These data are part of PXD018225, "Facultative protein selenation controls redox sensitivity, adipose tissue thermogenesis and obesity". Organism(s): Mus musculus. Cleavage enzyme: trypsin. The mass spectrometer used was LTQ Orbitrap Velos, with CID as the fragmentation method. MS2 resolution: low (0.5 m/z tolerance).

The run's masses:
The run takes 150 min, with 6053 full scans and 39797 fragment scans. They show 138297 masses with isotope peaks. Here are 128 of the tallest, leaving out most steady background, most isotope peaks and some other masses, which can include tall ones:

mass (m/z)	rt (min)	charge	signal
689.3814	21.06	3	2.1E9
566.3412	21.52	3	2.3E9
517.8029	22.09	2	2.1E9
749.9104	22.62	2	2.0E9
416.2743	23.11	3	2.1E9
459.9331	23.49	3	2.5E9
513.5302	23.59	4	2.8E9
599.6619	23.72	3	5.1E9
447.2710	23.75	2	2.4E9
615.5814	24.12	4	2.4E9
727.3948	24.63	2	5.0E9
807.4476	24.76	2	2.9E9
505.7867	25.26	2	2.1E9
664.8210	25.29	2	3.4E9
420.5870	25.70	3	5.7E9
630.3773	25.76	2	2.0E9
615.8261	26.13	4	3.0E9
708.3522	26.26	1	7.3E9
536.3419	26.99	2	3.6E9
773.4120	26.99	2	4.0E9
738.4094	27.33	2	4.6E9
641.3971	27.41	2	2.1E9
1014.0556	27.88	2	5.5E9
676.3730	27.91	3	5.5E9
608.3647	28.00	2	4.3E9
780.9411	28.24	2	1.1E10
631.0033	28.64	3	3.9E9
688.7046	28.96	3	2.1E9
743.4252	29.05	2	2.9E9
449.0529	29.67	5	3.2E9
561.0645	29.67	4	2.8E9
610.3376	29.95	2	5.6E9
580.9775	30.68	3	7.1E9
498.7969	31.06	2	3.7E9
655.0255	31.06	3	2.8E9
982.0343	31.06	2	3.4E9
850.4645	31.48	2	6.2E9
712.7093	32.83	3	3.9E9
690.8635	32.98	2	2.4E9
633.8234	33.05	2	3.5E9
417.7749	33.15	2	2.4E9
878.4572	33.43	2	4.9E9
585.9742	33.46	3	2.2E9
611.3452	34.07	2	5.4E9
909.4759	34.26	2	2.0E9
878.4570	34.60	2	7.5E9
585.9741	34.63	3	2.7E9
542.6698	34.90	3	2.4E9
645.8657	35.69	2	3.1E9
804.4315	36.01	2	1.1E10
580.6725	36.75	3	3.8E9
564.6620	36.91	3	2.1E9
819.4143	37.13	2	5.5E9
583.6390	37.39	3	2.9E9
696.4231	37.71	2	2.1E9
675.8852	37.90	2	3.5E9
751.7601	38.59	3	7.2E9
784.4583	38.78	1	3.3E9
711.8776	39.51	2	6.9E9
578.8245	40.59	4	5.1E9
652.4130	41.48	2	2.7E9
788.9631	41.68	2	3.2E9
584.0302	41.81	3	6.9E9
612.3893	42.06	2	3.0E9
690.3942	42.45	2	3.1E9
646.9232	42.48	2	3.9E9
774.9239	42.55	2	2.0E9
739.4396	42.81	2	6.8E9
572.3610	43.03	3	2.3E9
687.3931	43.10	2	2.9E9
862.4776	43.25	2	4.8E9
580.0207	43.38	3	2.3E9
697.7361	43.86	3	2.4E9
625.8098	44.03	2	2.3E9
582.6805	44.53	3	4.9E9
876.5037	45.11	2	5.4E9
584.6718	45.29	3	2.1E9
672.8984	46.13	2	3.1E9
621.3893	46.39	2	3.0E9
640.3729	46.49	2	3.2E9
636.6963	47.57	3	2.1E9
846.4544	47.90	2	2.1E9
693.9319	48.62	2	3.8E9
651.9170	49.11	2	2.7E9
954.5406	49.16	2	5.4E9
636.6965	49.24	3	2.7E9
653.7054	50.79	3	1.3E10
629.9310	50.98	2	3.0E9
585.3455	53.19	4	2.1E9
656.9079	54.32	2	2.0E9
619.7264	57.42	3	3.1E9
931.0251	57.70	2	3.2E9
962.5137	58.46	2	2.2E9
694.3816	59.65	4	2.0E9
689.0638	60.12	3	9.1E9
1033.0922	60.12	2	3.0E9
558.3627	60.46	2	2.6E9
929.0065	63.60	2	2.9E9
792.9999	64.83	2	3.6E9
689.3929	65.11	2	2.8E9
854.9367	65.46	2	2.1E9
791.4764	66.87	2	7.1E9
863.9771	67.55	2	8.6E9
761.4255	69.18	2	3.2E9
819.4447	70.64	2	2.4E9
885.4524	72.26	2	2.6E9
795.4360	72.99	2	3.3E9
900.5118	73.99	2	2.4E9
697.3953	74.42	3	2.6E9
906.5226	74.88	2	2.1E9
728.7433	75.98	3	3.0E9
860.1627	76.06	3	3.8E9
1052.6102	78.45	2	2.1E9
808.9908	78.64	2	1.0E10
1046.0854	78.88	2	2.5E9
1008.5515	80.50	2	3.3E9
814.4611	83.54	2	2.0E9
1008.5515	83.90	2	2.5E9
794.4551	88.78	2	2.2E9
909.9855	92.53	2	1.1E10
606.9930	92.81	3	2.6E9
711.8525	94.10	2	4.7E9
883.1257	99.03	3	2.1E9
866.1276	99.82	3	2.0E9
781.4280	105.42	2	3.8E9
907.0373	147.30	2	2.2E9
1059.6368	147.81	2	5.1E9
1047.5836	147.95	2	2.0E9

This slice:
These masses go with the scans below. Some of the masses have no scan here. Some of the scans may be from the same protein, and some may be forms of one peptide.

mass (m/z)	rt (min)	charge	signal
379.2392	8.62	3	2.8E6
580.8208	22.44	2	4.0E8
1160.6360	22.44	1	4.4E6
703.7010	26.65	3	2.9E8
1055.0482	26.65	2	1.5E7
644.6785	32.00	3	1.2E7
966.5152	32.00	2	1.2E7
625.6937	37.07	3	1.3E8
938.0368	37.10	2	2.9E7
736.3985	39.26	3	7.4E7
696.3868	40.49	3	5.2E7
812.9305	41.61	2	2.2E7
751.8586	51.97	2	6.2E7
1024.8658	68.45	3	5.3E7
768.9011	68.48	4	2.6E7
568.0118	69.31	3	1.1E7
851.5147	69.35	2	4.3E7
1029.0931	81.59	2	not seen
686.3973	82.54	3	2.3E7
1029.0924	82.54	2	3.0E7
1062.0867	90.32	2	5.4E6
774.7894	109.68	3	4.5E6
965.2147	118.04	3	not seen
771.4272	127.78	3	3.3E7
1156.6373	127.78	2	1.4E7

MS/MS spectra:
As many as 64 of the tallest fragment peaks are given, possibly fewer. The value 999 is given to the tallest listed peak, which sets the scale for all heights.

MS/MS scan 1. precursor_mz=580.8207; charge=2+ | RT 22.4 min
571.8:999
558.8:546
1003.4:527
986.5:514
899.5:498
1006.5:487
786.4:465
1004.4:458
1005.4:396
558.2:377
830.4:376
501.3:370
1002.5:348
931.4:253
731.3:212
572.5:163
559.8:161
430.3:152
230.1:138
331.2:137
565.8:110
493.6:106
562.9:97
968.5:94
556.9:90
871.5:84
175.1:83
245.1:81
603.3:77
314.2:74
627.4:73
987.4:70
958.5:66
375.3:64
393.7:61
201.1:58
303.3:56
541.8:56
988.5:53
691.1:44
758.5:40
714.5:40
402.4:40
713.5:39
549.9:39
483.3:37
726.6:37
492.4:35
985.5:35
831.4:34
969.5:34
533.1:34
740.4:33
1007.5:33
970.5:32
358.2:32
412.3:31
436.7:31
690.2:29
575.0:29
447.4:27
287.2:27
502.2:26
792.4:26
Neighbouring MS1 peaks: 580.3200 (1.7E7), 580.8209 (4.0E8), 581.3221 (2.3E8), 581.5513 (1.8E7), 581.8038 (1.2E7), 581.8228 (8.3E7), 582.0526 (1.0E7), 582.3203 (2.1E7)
Top hit: (+229.16)-TVQC(+125.05)LSR, almost certain, 99%
From: Propionyl-CoA carboxylase alpha chain, mitochondrial (Pcca, Q91ZA3)
Fragment ions: 175.1 y1, 375.3 y3, 603.3 y4, 731.3 y5, 830.4 y6, 331.2 b1, 430.3 b2, 558.2 b3, 786.4 b4, 899.5 b5, 986.5 b6, 245.1 y2-NH3, 358.2 y3-NH3, 412.3 b2-H2O, 968.5 b6-H2O, 303.3 a1, 402.4 a2, 871.5 a5, 958.5 a6, 571.8 parent-H2O^2+, 831.4 y6 isotope, 987.4 b6 isotope

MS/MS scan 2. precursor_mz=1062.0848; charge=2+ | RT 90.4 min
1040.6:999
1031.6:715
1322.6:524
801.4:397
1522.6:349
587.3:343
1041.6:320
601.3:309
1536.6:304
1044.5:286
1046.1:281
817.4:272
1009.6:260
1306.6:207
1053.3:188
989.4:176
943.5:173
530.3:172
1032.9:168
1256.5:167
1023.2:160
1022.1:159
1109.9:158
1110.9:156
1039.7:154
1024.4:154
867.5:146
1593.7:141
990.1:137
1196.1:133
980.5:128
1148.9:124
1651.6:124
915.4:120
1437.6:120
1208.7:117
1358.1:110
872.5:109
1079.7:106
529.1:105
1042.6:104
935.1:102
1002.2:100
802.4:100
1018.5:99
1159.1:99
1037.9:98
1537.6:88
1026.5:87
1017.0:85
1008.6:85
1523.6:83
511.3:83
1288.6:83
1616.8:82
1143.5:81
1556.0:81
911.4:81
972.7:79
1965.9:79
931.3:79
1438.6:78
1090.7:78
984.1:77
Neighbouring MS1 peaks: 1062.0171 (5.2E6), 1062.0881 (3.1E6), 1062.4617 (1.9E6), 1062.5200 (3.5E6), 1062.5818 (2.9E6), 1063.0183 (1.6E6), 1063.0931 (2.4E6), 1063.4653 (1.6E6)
Top hit: (+229.16)-GQDSLGQEVLFNVMK(+229.16), highly likely, 90%
From: Ecotropic viral integration site 5 like (Evi5l, H3BKQ3)
Fragment ions: 867.5 y5, 980.5 y6, 1079.7 y7, 1208.7 y8, 1593.7 y12, 530.3 b3, 915.4 b7, 1044.5 b8, 1143.5 b9, 1256.5 b10, 1616.8 b13, 1026.5 b8-H2O, 1053.3 parent-H2O^2+

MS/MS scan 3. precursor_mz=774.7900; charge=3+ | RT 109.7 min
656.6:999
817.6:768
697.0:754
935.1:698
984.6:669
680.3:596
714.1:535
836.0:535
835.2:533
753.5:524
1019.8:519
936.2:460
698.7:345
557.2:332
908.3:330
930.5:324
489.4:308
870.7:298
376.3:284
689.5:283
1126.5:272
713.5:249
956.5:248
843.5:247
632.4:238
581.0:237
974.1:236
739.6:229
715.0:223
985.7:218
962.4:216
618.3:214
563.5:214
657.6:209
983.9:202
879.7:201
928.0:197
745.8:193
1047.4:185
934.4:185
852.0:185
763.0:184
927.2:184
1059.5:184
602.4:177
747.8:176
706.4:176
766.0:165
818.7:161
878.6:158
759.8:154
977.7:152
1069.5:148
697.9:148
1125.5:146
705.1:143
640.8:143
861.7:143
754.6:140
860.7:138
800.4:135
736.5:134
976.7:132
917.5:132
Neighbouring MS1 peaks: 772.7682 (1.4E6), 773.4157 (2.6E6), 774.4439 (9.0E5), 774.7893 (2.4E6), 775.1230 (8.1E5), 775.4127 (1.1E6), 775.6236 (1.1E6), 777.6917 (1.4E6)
Top hit: (+229.16)-DEQGALLLGHELQSLLK(+229.16), almost certain, 99%
From: High mobility group protein 2-like 1 (Hmgxb4, Q80Y32)
Fragment ions: 376.3 y1, 489.4 y2, 602.4 y3, 689.5 y4, 817.6 y5, 930.5 y6, 1059.5 y7, 843.5 b6, 956.5 b7, 1069.5 b8, 632.4 b10^2+, 697.0 b11^2+, 753.5 b12^2+, 917.5 b15^2+, 974.1 b16^2+, 852.0 b14-H2O^2+ or y14-H2O^2+, 818.7 y5 isotope

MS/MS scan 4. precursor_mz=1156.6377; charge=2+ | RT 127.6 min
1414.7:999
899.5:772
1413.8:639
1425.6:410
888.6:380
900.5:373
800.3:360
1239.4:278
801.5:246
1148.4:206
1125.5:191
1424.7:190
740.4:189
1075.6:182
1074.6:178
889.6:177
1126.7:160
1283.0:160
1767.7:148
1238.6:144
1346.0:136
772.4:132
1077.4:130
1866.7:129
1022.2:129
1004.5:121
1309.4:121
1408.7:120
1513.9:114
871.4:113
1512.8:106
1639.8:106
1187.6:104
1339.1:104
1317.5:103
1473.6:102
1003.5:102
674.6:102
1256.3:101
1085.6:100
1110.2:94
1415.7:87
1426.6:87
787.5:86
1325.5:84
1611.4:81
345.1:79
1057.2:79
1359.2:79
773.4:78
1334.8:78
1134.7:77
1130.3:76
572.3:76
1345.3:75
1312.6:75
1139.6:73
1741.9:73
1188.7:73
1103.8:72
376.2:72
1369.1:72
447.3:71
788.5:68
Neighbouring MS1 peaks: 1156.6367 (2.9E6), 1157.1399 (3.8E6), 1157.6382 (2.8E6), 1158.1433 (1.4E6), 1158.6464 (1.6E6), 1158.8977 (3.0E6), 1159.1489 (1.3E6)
Top hit: (+229.16)-DLNC(+125.05)VPEIADTLGAVAK(+229.16), almost certain, 99%
From: Protein arginine N-methyltransferase 5 (Prmt5, Q8CIG8)
Fragment ions: 376.2 y1, 447.3 y2, 674.6 y5, 787.5 y6, 888.6 y7, 1003.5 y8, 1074.6 y9, 1187.6 y10, 1413.8 y12, 1512.8 y13, 345.1 b1, 572.3 b3, 800.3 b4, 899.5 b5, 1125.5 b7, 1238.6 b8, 1424.7 b10, 772.4 a4, 871.4 a5, 889.6 y7 isotope, 900.5 b5 isotope, 1126.7 b7 isotope, 1188.7 y10 isotope, 1513.9 y13 isotope

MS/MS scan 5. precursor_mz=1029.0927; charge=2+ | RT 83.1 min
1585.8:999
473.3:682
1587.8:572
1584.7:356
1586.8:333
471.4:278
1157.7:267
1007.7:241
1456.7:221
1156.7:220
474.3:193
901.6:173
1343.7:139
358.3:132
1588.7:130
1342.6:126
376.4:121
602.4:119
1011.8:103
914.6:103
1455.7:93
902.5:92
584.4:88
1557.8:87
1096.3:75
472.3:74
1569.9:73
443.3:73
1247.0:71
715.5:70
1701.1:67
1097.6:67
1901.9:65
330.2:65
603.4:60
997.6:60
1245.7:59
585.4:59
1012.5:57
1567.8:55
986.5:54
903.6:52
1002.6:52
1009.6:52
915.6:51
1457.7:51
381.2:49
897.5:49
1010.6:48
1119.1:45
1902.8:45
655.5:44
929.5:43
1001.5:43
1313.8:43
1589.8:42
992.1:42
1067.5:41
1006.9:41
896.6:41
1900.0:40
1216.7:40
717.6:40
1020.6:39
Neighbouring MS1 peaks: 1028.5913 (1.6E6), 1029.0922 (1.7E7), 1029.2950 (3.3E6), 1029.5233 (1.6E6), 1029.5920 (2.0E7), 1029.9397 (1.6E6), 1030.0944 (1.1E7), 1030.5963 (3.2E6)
Top hit: (+229.16)-GALPSGTTIEWLEPK(+229.16), almost certain, 99%
From: Oxysterol-binding protein-related protein 11 (Osbpl11, Q8CI95)
Fragment ions: 376.4 y1, 473.3 y2, 602.4 y3, 715.5 y4, 901.6 y5, 358.3 b2, 471.4 b3, 655.5 b5, 914.6 b8, 1156.7 b10, 1342.6 b11, 1455.7 b12, 1584.7 b13, 584.4 y3-H2O, 1569.9 y12-NH3, 896.6 b8-H2O, 1009.6 b9-H2O, 330.2 a2, 443.3 a3, 472.3 b3 isotope, 474.3 y2 isotope, 603.4 y3 isotope, 902.5 y5 isotope, 915.6 b8 isotope

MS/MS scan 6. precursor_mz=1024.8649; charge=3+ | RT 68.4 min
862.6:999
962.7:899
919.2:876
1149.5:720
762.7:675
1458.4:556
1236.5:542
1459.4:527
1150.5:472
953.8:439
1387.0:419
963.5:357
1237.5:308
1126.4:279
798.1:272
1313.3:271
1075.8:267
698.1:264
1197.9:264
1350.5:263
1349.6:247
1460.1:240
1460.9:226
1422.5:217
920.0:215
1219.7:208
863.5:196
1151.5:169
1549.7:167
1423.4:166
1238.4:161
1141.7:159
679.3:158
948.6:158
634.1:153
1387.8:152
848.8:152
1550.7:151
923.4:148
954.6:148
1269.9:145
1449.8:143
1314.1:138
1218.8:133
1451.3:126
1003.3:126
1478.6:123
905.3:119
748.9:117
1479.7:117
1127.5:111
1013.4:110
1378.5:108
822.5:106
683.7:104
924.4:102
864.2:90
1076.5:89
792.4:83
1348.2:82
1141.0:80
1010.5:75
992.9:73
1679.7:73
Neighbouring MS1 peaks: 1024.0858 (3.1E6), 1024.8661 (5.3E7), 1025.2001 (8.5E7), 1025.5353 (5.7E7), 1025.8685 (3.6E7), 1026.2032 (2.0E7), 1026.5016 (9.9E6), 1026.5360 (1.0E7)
Top hit: (+229.16)-AFSTSVSK(+229.16)QEAELSPEMISSGSWR, almost certain, 99%
From: Phenylalanine--tRNA ligase alpha subunit (Farsa, Q8C0C7)
Fragment ions: 679.3 y6, 792.4 y7, 923.4 y8, 1149.5 y10, 1236.5 y11, 1349.6 y12, 1478.6 y13, 1549.7 y14, 1126.4 y18^2+, 1269.9 y21^2+, 1387.0 y23^2+, 822.5 b6, 634.1 b8^2+, 698.1 b9^2+, 762.7 b10^2+, 798.1 b11^2+, 862.6 b12^2+, 919.2 b13^2+, 962.7 b14^2+, 1075.8 b16^2+, 1141.0 b17^2+, 1197.9 b18^2+, 1449.8 b23^2+, 905.3 y8-H2O, 953.8 b14-H2O^2+, 1313.3 y22^2+ or b21^2+, 924.4 y8 isotope, 1150.5 y10 isotope, 1237.5 y11 isotope, 1479.7 y13 isotope, 1550.7 y14 isotope

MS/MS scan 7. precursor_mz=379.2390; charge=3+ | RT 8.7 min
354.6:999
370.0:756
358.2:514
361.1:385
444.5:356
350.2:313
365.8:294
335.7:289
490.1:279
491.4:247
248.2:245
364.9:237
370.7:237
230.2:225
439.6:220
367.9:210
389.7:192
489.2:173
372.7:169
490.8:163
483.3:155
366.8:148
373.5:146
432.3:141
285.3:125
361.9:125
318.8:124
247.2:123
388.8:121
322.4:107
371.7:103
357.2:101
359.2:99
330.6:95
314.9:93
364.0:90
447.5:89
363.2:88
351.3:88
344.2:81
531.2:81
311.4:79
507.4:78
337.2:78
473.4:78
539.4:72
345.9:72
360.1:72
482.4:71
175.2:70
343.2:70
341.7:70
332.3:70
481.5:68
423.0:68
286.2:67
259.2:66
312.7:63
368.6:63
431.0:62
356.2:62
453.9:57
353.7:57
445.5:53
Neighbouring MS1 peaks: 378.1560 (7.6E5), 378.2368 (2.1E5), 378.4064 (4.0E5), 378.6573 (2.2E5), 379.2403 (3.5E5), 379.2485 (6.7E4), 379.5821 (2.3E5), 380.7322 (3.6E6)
Top hit: no peptide assigned

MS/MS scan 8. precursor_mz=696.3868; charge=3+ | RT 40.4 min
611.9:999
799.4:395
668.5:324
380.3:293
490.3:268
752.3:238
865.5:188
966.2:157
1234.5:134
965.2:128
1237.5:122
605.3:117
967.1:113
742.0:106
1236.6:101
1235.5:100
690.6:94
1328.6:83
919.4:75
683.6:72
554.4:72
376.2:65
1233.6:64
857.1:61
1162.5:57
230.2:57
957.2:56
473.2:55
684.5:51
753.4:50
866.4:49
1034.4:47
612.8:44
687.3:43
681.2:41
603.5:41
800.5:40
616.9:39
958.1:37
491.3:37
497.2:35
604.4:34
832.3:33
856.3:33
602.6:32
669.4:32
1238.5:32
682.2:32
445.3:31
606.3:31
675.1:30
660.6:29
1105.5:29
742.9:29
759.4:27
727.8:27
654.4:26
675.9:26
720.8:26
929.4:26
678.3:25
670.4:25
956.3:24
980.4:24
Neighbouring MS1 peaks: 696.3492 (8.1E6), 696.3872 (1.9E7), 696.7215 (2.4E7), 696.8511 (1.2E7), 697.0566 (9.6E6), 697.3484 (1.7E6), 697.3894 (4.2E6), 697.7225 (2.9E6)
Top hit: (+229.16)-K(+229.16)GDFSNDIFDNK(+229.16), almost certain, 99%
From: Interferon-induced, double-stranded RNA-activated protein kinase (Eif2ak2, Q03963)
Fragment ions: 376.2 y1, 490.3 y2, 605.3 y3, 752.3 y4, 865.5 y5, 980.4 y6, 1328.6 y9, 759.4 b3, 380.3 b3^2+, 554.4 b6^2+, 611.9 b7^2+, 668.5 b8^2+, 742.0 b9^2+, 799.4 b10^2+, 473.2 y2-NH3, 690.6 parent-H2O^3+, 491.3 y2 isotope, 606.3 y3 isotope, 753.4 y4 isotope, 866.4 y5 isotope

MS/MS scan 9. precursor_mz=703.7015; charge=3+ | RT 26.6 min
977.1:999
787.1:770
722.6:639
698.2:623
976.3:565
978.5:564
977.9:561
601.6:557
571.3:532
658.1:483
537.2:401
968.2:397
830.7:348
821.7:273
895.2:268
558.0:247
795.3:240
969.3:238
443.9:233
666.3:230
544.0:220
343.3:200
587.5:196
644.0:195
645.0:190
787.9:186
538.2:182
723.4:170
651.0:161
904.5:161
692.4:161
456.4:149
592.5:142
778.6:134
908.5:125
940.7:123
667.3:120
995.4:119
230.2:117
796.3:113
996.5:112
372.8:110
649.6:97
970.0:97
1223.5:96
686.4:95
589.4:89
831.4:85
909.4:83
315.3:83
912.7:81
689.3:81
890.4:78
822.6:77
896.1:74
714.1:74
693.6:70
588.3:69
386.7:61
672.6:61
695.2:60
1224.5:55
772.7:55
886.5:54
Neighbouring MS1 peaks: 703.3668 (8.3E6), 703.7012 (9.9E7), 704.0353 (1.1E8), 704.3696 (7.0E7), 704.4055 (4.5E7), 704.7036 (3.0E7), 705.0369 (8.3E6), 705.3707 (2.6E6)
Top hit: (+229.16)-K(+229.16)NANC(+125.05)SIEESFQR, almost certain, 99%
From: Hydroxymethylglutaryl-CoA lyase, mitochondrial (Hmgcl, P38060)
Fragment ions: 537.2 y4, 666.3 y5, 795.3 y6, 908.5 y7, 995.4 y8, 1223.5 y9, 587.5 b1, 772.7 b3, 386.7 b3^2+, 886.5 b4, 443.9 b4^2+, 558.0 b5^2+, 601.6 b6^2+, 658.1 b7^2+, 722.6 b8^2+, 787.1 b9^2+, 830.7 b10^2+, 968.2 b12^2+, 890.4 y7-H2O, 592.5 b6-H2O^2+, 821.7 b10-H2O^2+, 895.2 b11-H2O^2+, 538.2 y4 isotope, 588.3 b1 isotope, 667.3 y5 isotope, 796.3 y6 isotope, 909.4 y7 isotope, 1224.5 y9 isotope

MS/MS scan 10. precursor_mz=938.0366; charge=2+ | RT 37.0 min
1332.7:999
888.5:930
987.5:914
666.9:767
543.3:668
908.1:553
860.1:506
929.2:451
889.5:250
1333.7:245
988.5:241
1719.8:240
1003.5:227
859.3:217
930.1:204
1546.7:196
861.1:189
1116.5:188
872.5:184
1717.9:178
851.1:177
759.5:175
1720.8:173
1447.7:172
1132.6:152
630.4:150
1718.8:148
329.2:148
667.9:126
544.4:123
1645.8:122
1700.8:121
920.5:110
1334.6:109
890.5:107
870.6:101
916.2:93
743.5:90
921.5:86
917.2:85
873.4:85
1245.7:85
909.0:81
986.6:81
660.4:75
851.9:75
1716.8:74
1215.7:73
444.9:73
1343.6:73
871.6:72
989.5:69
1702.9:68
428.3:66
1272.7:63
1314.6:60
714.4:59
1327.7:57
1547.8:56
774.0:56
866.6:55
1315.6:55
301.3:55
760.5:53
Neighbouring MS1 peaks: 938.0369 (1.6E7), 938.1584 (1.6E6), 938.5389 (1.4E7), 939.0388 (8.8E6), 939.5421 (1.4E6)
Top hit: (+229.16)-VVDSIEDEVQK(+229.16)R, almost certain, 99%
From: Phenylalanine--tRNA ligase alpha subunit (Farsa, Q8C0C7)
Fragment ions: 660.4 y3, 759.5 y4, 888.5 y5, 1003.5 y6, 1132.6 y7, 1245.7 y8, 1332.7 y9, 666.9 y9^2+, 1447.7 y10, 1546.7 y11, 774.0 y11^2+, 329.2 b1, 428.3 b2, 543.3 b3, 630.4 b4, 743.5 b5, 872.5 b6, 987.5 b7, 1116.5 b8, 1215.7 b9, 1343.6 b10, 1700.8 b11, 851.1 b11^2+, 870.6 y5-H2O, 986.6 y6-NH3, 1314.6 y9-H2O, 301.3 a1, 929.2 parent-H2O^2+, 544.4 b3 isotope, 760.5 y4 isotope, 873.4 b6 isotope, 889.5 y5 isotope, 988.5 b7 isotope, 1333.7 y9 isotope, 1547.8 y11 isotope

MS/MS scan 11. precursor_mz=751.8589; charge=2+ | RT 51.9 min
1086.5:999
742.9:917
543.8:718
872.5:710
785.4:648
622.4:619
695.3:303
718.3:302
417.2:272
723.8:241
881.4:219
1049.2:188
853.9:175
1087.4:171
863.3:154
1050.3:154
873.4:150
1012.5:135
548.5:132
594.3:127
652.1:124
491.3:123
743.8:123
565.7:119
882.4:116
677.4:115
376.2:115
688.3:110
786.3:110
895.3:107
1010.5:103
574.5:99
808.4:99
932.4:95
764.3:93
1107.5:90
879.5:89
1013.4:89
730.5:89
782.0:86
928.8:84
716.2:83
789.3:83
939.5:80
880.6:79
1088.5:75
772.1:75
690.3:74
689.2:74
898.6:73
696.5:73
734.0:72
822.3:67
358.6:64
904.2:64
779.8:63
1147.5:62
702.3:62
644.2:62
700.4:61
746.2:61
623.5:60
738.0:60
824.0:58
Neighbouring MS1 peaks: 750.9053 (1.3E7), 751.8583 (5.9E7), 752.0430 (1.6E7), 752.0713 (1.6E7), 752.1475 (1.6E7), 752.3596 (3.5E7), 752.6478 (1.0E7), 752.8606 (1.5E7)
Top hit: (+42.01)-ASDTPGFYMDK(+229.16), almost certain, 99%
From: Interferon-induced, double-stranded RNA-activated protein kinase (Eif2ak2, Q03963)
Fragment ions: 376.2 y1, 491.3 y2, 622.4 y3, 785.4 y4, 932.4 y5, 1086.5 y7, 543.8 y7^2+, 594.3 y8^2+, 652.1 y9^2+, 695.3 y10^2+, 417.2 b4, 718.3 b7, 881.4 b8, 1012.5 b9, 700.4 b7-H2O, 863.3 b8-H2O, 690.3 a7, 742.9 parent-H2O^2+, 623.5 y3 isotope, 786.3 y4 isotope, 882.4 b8 isotope, 1013.4 b9 isotope, 1087.4 y7 isotope

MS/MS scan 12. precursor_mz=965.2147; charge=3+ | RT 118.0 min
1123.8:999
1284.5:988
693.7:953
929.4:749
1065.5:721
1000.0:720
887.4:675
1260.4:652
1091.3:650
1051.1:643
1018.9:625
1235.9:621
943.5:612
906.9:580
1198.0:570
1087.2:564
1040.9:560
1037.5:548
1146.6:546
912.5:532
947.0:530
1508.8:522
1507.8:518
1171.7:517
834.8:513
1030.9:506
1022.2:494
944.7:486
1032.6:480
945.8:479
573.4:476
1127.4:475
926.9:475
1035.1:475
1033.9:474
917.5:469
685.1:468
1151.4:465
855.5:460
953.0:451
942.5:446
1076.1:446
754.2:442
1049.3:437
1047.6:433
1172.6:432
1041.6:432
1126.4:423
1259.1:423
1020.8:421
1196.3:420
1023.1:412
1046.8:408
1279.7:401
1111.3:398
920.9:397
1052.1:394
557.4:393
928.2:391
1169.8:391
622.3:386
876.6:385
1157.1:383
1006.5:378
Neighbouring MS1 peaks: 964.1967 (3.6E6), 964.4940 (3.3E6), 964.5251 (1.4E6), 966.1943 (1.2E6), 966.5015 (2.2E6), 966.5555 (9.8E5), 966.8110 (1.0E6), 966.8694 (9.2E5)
Top hit: no reliable match

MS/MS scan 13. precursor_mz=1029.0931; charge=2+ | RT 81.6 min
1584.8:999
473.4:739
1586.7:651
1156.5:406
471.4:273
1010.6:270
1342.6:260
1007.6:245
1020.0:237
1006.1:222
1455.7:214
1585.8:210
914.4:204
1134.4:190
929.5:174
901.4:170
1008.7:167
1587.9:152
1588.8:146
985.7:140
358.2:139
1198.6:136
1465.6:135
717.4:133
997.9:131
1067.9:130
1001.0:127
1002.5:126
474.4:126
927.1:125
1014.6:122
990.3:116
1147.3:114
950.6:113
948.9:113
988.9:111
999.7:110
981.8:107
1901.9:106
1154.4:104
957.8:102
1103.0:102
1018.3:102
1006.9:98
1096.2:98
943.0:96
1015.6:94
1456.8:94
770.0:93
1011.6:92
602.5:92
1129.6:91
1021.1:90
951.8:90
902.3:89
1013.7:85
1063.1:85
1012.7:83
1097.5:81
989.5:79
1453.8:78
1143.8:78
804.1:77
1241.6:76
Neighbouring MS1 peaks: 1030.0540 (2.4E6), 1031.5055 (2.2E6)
Same precursor as scan 5, but 2 min earlier. The peaks in common include scan 5's b3, b8, b10, b11, b12, b13, y2 and y5.
Top hit: (+229.16)-GALPSGTTIEWLEPK(+229.16), almost certain, 99%
From: Oxysterol-binding protein-related protein 11 (Osbpl11, Q8CI95)
Fragment ions: 473.4 y2, 901.4 y5, 1143.8 y7, 1586.7 y12, 471.4 b3, 914.4 b8, 1156.5 b10, 1342.6 b11, 1455.7 b12, 1584.8 b13, 358.2 b2 or y1-H2O, 1020.0 parent-H2O^2+, 474.4 y2 isotope, 902.3 y5 isotope, 1456.8 b12 isotope, 1585.8 b13 isotope, 1587.9 y12 isotope

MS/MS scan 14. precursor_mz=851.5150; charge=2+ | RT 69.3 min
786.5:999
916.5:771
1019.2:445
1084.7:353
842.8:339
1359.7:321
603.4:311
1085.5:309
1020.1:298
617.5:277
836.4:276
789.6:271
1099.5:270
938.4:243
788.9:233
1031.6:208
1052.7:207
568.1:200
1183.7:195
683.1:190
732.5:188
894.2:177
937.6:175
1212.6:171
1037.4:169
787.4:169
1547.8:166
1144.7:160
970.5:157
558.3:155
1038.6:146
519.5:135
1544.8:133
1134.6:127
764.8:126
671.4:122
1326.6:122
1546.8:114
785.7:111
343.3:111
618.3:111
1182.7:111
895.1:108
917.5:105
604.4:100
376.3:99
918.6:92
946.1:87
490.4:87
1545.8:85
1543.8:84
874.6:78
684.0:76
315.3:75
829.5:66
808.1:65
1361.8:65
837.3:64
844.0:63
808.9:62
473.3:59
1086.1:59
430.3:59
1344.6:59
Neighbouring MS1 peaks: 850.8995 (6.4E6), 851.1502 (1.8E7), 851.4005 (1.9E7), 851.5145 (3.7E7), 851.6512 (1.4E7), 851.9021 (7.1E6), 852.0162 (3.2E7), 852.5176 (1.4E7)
Top hit: (+229.16)-ISQLDALELNK(+229.16), almost certain, 99%
From: Peroxisome biogenesis factor 2 (Pex2, P55098)
Fragment ions: 376.3 y1, 490.4 y2, 603.4 y3, 732.5 y4, 916.5 y6, 1031.6 y7, 1144.7 y8, 1359.7 y10, 343.3 b1, 430.3 b2, 558.3 b3, 671.4 b4, 786.5 b5, 970.5 b7, 1099.5 b8, 1212.6 b9, 473.3 y2-NH3, 315.3 a1, 829.5 a6, 842.8 parent-H2O^2+, 604.4 y3 isotope, 787.4 b5 isotope, 917.5 y6 isotope

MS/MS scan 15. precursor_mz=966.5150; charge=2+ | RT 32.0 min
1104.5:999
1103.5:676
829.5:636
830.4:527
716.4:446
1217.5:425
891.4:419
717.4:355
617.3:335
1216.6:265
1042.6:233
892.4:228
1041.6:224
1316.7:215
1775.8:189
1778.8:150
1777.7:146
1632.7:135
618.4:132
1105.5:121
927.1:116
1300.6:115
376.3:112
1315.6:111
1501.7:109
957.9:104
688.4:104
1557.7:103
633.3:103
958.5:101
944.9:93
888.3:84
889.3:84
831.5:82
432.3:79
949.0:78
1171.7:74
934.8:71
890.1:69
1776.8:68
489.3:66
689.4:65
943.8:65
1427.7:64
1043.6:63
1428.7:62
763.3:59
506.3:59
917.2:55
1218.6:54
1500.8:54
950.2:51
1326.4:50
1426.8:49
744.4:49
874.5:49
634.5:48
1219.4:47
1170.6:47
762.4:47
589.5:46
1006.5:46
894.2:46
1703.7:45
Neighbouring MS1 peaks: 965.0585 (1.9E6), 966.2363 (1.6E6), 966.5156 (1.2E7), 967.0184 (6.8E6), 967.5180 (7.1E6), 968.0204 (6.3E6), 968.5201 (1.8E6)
Top hit: (+229.16)-AMGQVLPDEEQEK(+229.16), almost certain, 99%
From: Ribosomal biogenesis protein LAS1L (Las1l, A2BE28)
Fragment ions: 376.3 y1, 633.3 y3, 762.4 y4, 891.4 y5, 1006.5 y6, 1103.5 y7, 1216.6 y8, 1315.6 y9, 1500.8 y11, 432.3 b2, 489.3 b3, 617.3 b4, 716.4 b5, 829.5 b6, 1041.6 b8, 1170.6 b9, 1427.7 b11, 744.4 y4-H2O, 874.5 y5-NH3, 1426.8 y10-NH3, 688.4 a5, 618.4 b4 isotope, 634.5 y3 isotope, 892.4 y5 isotope, 1428.7 b11 isotope

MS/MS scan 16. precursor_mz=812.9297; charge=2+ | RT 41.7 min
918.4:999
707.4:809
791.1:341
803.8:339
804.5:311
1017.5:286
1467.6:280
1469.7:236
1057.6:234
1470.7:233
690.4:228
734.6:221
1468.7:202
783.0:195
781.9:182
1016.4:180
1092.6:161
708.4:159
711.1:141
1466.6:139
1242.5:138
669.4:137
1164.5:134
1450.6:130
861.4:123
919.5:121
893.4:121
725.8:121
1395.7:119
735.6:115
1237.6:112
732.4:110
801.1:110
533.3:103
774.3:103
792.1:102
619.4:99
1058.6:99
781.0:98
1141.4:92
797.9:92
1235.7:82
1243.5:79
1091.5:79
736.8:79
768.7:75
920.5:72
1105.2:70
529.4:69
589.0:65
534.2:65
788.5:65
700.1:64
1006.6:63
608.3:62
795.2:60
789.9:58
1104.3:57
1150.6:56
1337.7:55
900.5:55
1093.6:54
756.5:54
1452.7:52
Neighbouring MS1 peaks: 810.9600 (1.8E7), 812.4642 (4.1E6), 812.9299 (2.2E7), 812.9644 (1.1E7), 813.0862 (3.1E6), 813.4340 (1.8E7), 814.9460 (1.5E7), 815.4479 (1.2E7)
Top hit: (+229.16)-GTSGSLADVFANTR, almost certain, 99%
From: Disco-interacting protein 2 homolog B (Dip2b, Q3UH60)
Fragment ions: 608.3 y5, 707.4 y6, 893.4 y8, 1006.6 y9, 1150.6 y11, 1237.6 y12, 732.4 b6, 918.4 b8, 1017.5 b9, 1164.5 b10, 1235.7 b11, 1450.6 b13, 690.4 y6-NH3, 900.5 b8-H2O, 619.4 b5 or y12^2+, 803.8 parent-H2O^2+, 708.4 y6 isotope, 919.5 b8 isotope

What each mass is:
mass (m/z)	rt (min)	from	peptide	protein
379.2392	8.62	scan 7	unknown	-
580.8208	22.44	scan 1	(+229.16)-TVQC(+125.05)LSR	Pcca
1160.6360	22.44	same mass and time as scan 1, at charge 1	(+229.16)-TVQC(+125.05)LSR	Pcca
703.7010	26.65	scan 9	(+229.16)-K(+229.16)NANC(+125.05)SIEESFQR	Hmgcl
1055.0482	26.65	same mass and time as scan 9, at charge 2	(+229.16)-K(+229.16)NANC(+125.05)SIEESFQR	Hmgcl
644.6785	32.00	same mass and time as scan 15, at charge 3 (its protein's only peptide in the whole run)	(+229.16)-AMGQVLPDEEQEK(+229.16)	Las1l (rests on one peptide)
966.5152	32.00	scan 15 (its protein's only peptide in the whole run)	(+229.16)-AMGQVLPDEEQEK(+229.16)	Las1l (rests on one peptide)
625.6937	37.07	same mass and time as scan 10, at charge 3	(+229.16)-VVDSIEDEVQK(+229.16)R	Farsa
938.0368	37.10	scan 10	(+229.16)-VVDSIEDEVQK(+229.16)R	Farsa
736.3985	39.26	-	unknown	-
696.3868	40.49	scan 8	(+229.16)-K(+229.16)GDFSNDIFDNK(+229.16)	Eif2ak2
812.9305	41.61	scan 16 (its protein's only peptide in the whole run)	(+229.16)-GTSGSLADVFANTR	Dip2b (rests on one peptide)
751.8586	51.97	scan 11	(+42.01)-ASDTPGFYMDK(+229.16)	Eif2ak2
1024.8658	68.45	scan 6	(+229.16)-AFSTSVSK(+229.16)QEAELSPEMISSGSWR	Farsa
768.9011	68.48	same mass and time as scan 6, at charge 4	(+229.16)-AFSTSVSK(+229.16)QEAELSPEMISSGSWR	Farsa
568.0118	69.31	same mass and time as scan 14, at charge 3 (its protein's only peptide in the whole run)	(+229.16)-ISQLDALELNK(+229.16)	Pex2 (rests on one peptide)
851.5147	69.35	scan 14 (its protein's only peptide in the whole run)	(+229.16)-ISQLDALELNK(+229.16)	Pex2 (rests on one peptide)
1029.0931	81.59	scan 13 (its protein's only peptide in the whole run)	(+229.16)-GALPSGTTIEWLEPK(+229.16)	Osbpl11 (rests on one peptide)
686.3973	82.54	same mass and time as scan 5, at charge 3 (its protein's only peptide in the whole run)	(+229.16)-GALPSGTTIEWLEPK(+229.16)	Osbpl11 (rests on one peptide)
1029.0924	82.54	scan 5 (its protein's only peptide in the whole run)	(+229.16)-GALPSGTTIEWLEPK(+229.16)	Osbpl11 (rests on one peptide)
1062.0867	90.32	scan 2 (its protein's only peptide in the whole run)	(+229.16)-GQDSLGQEVLFNVMK(+229.16)	Evi5l (rests on one peptide)
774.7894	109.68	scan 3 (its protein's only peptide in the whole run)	(+229.16)-DEQGALLLGHELQSLLK(+229.16)	Hmgxb4 (rests on one peptide)
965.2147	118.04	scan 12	unknown	-
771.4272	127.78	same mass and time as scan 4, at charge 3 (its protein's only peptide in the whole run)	(+229.16)-DLNC(+125.05)VPEIADTLGAVAK(+229.16)	Prmt5 (rests on one peptide)
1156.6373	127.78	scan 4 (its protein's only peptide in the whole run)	(+229.16)-DLNC(+125.05)VPEIADTLGAVAK(+229.16)	Prmt5 (rests on one peptide)

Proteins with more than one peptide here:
- Scans 6 and 10: 2 peptides of Phenylalanine--tRNA ligase alpha subunit (Farsa, Q8C0C7). These scans cover residues 128-139 and 180-203 of its 508 residues.
- Scans 8 and 11: 2 peptides of Interferon-induced, double-stranded RNA-activated protein kinase (Eif2ak2, Q03963). These scans cover residues 2-12 and 463-474 of its 515 residues.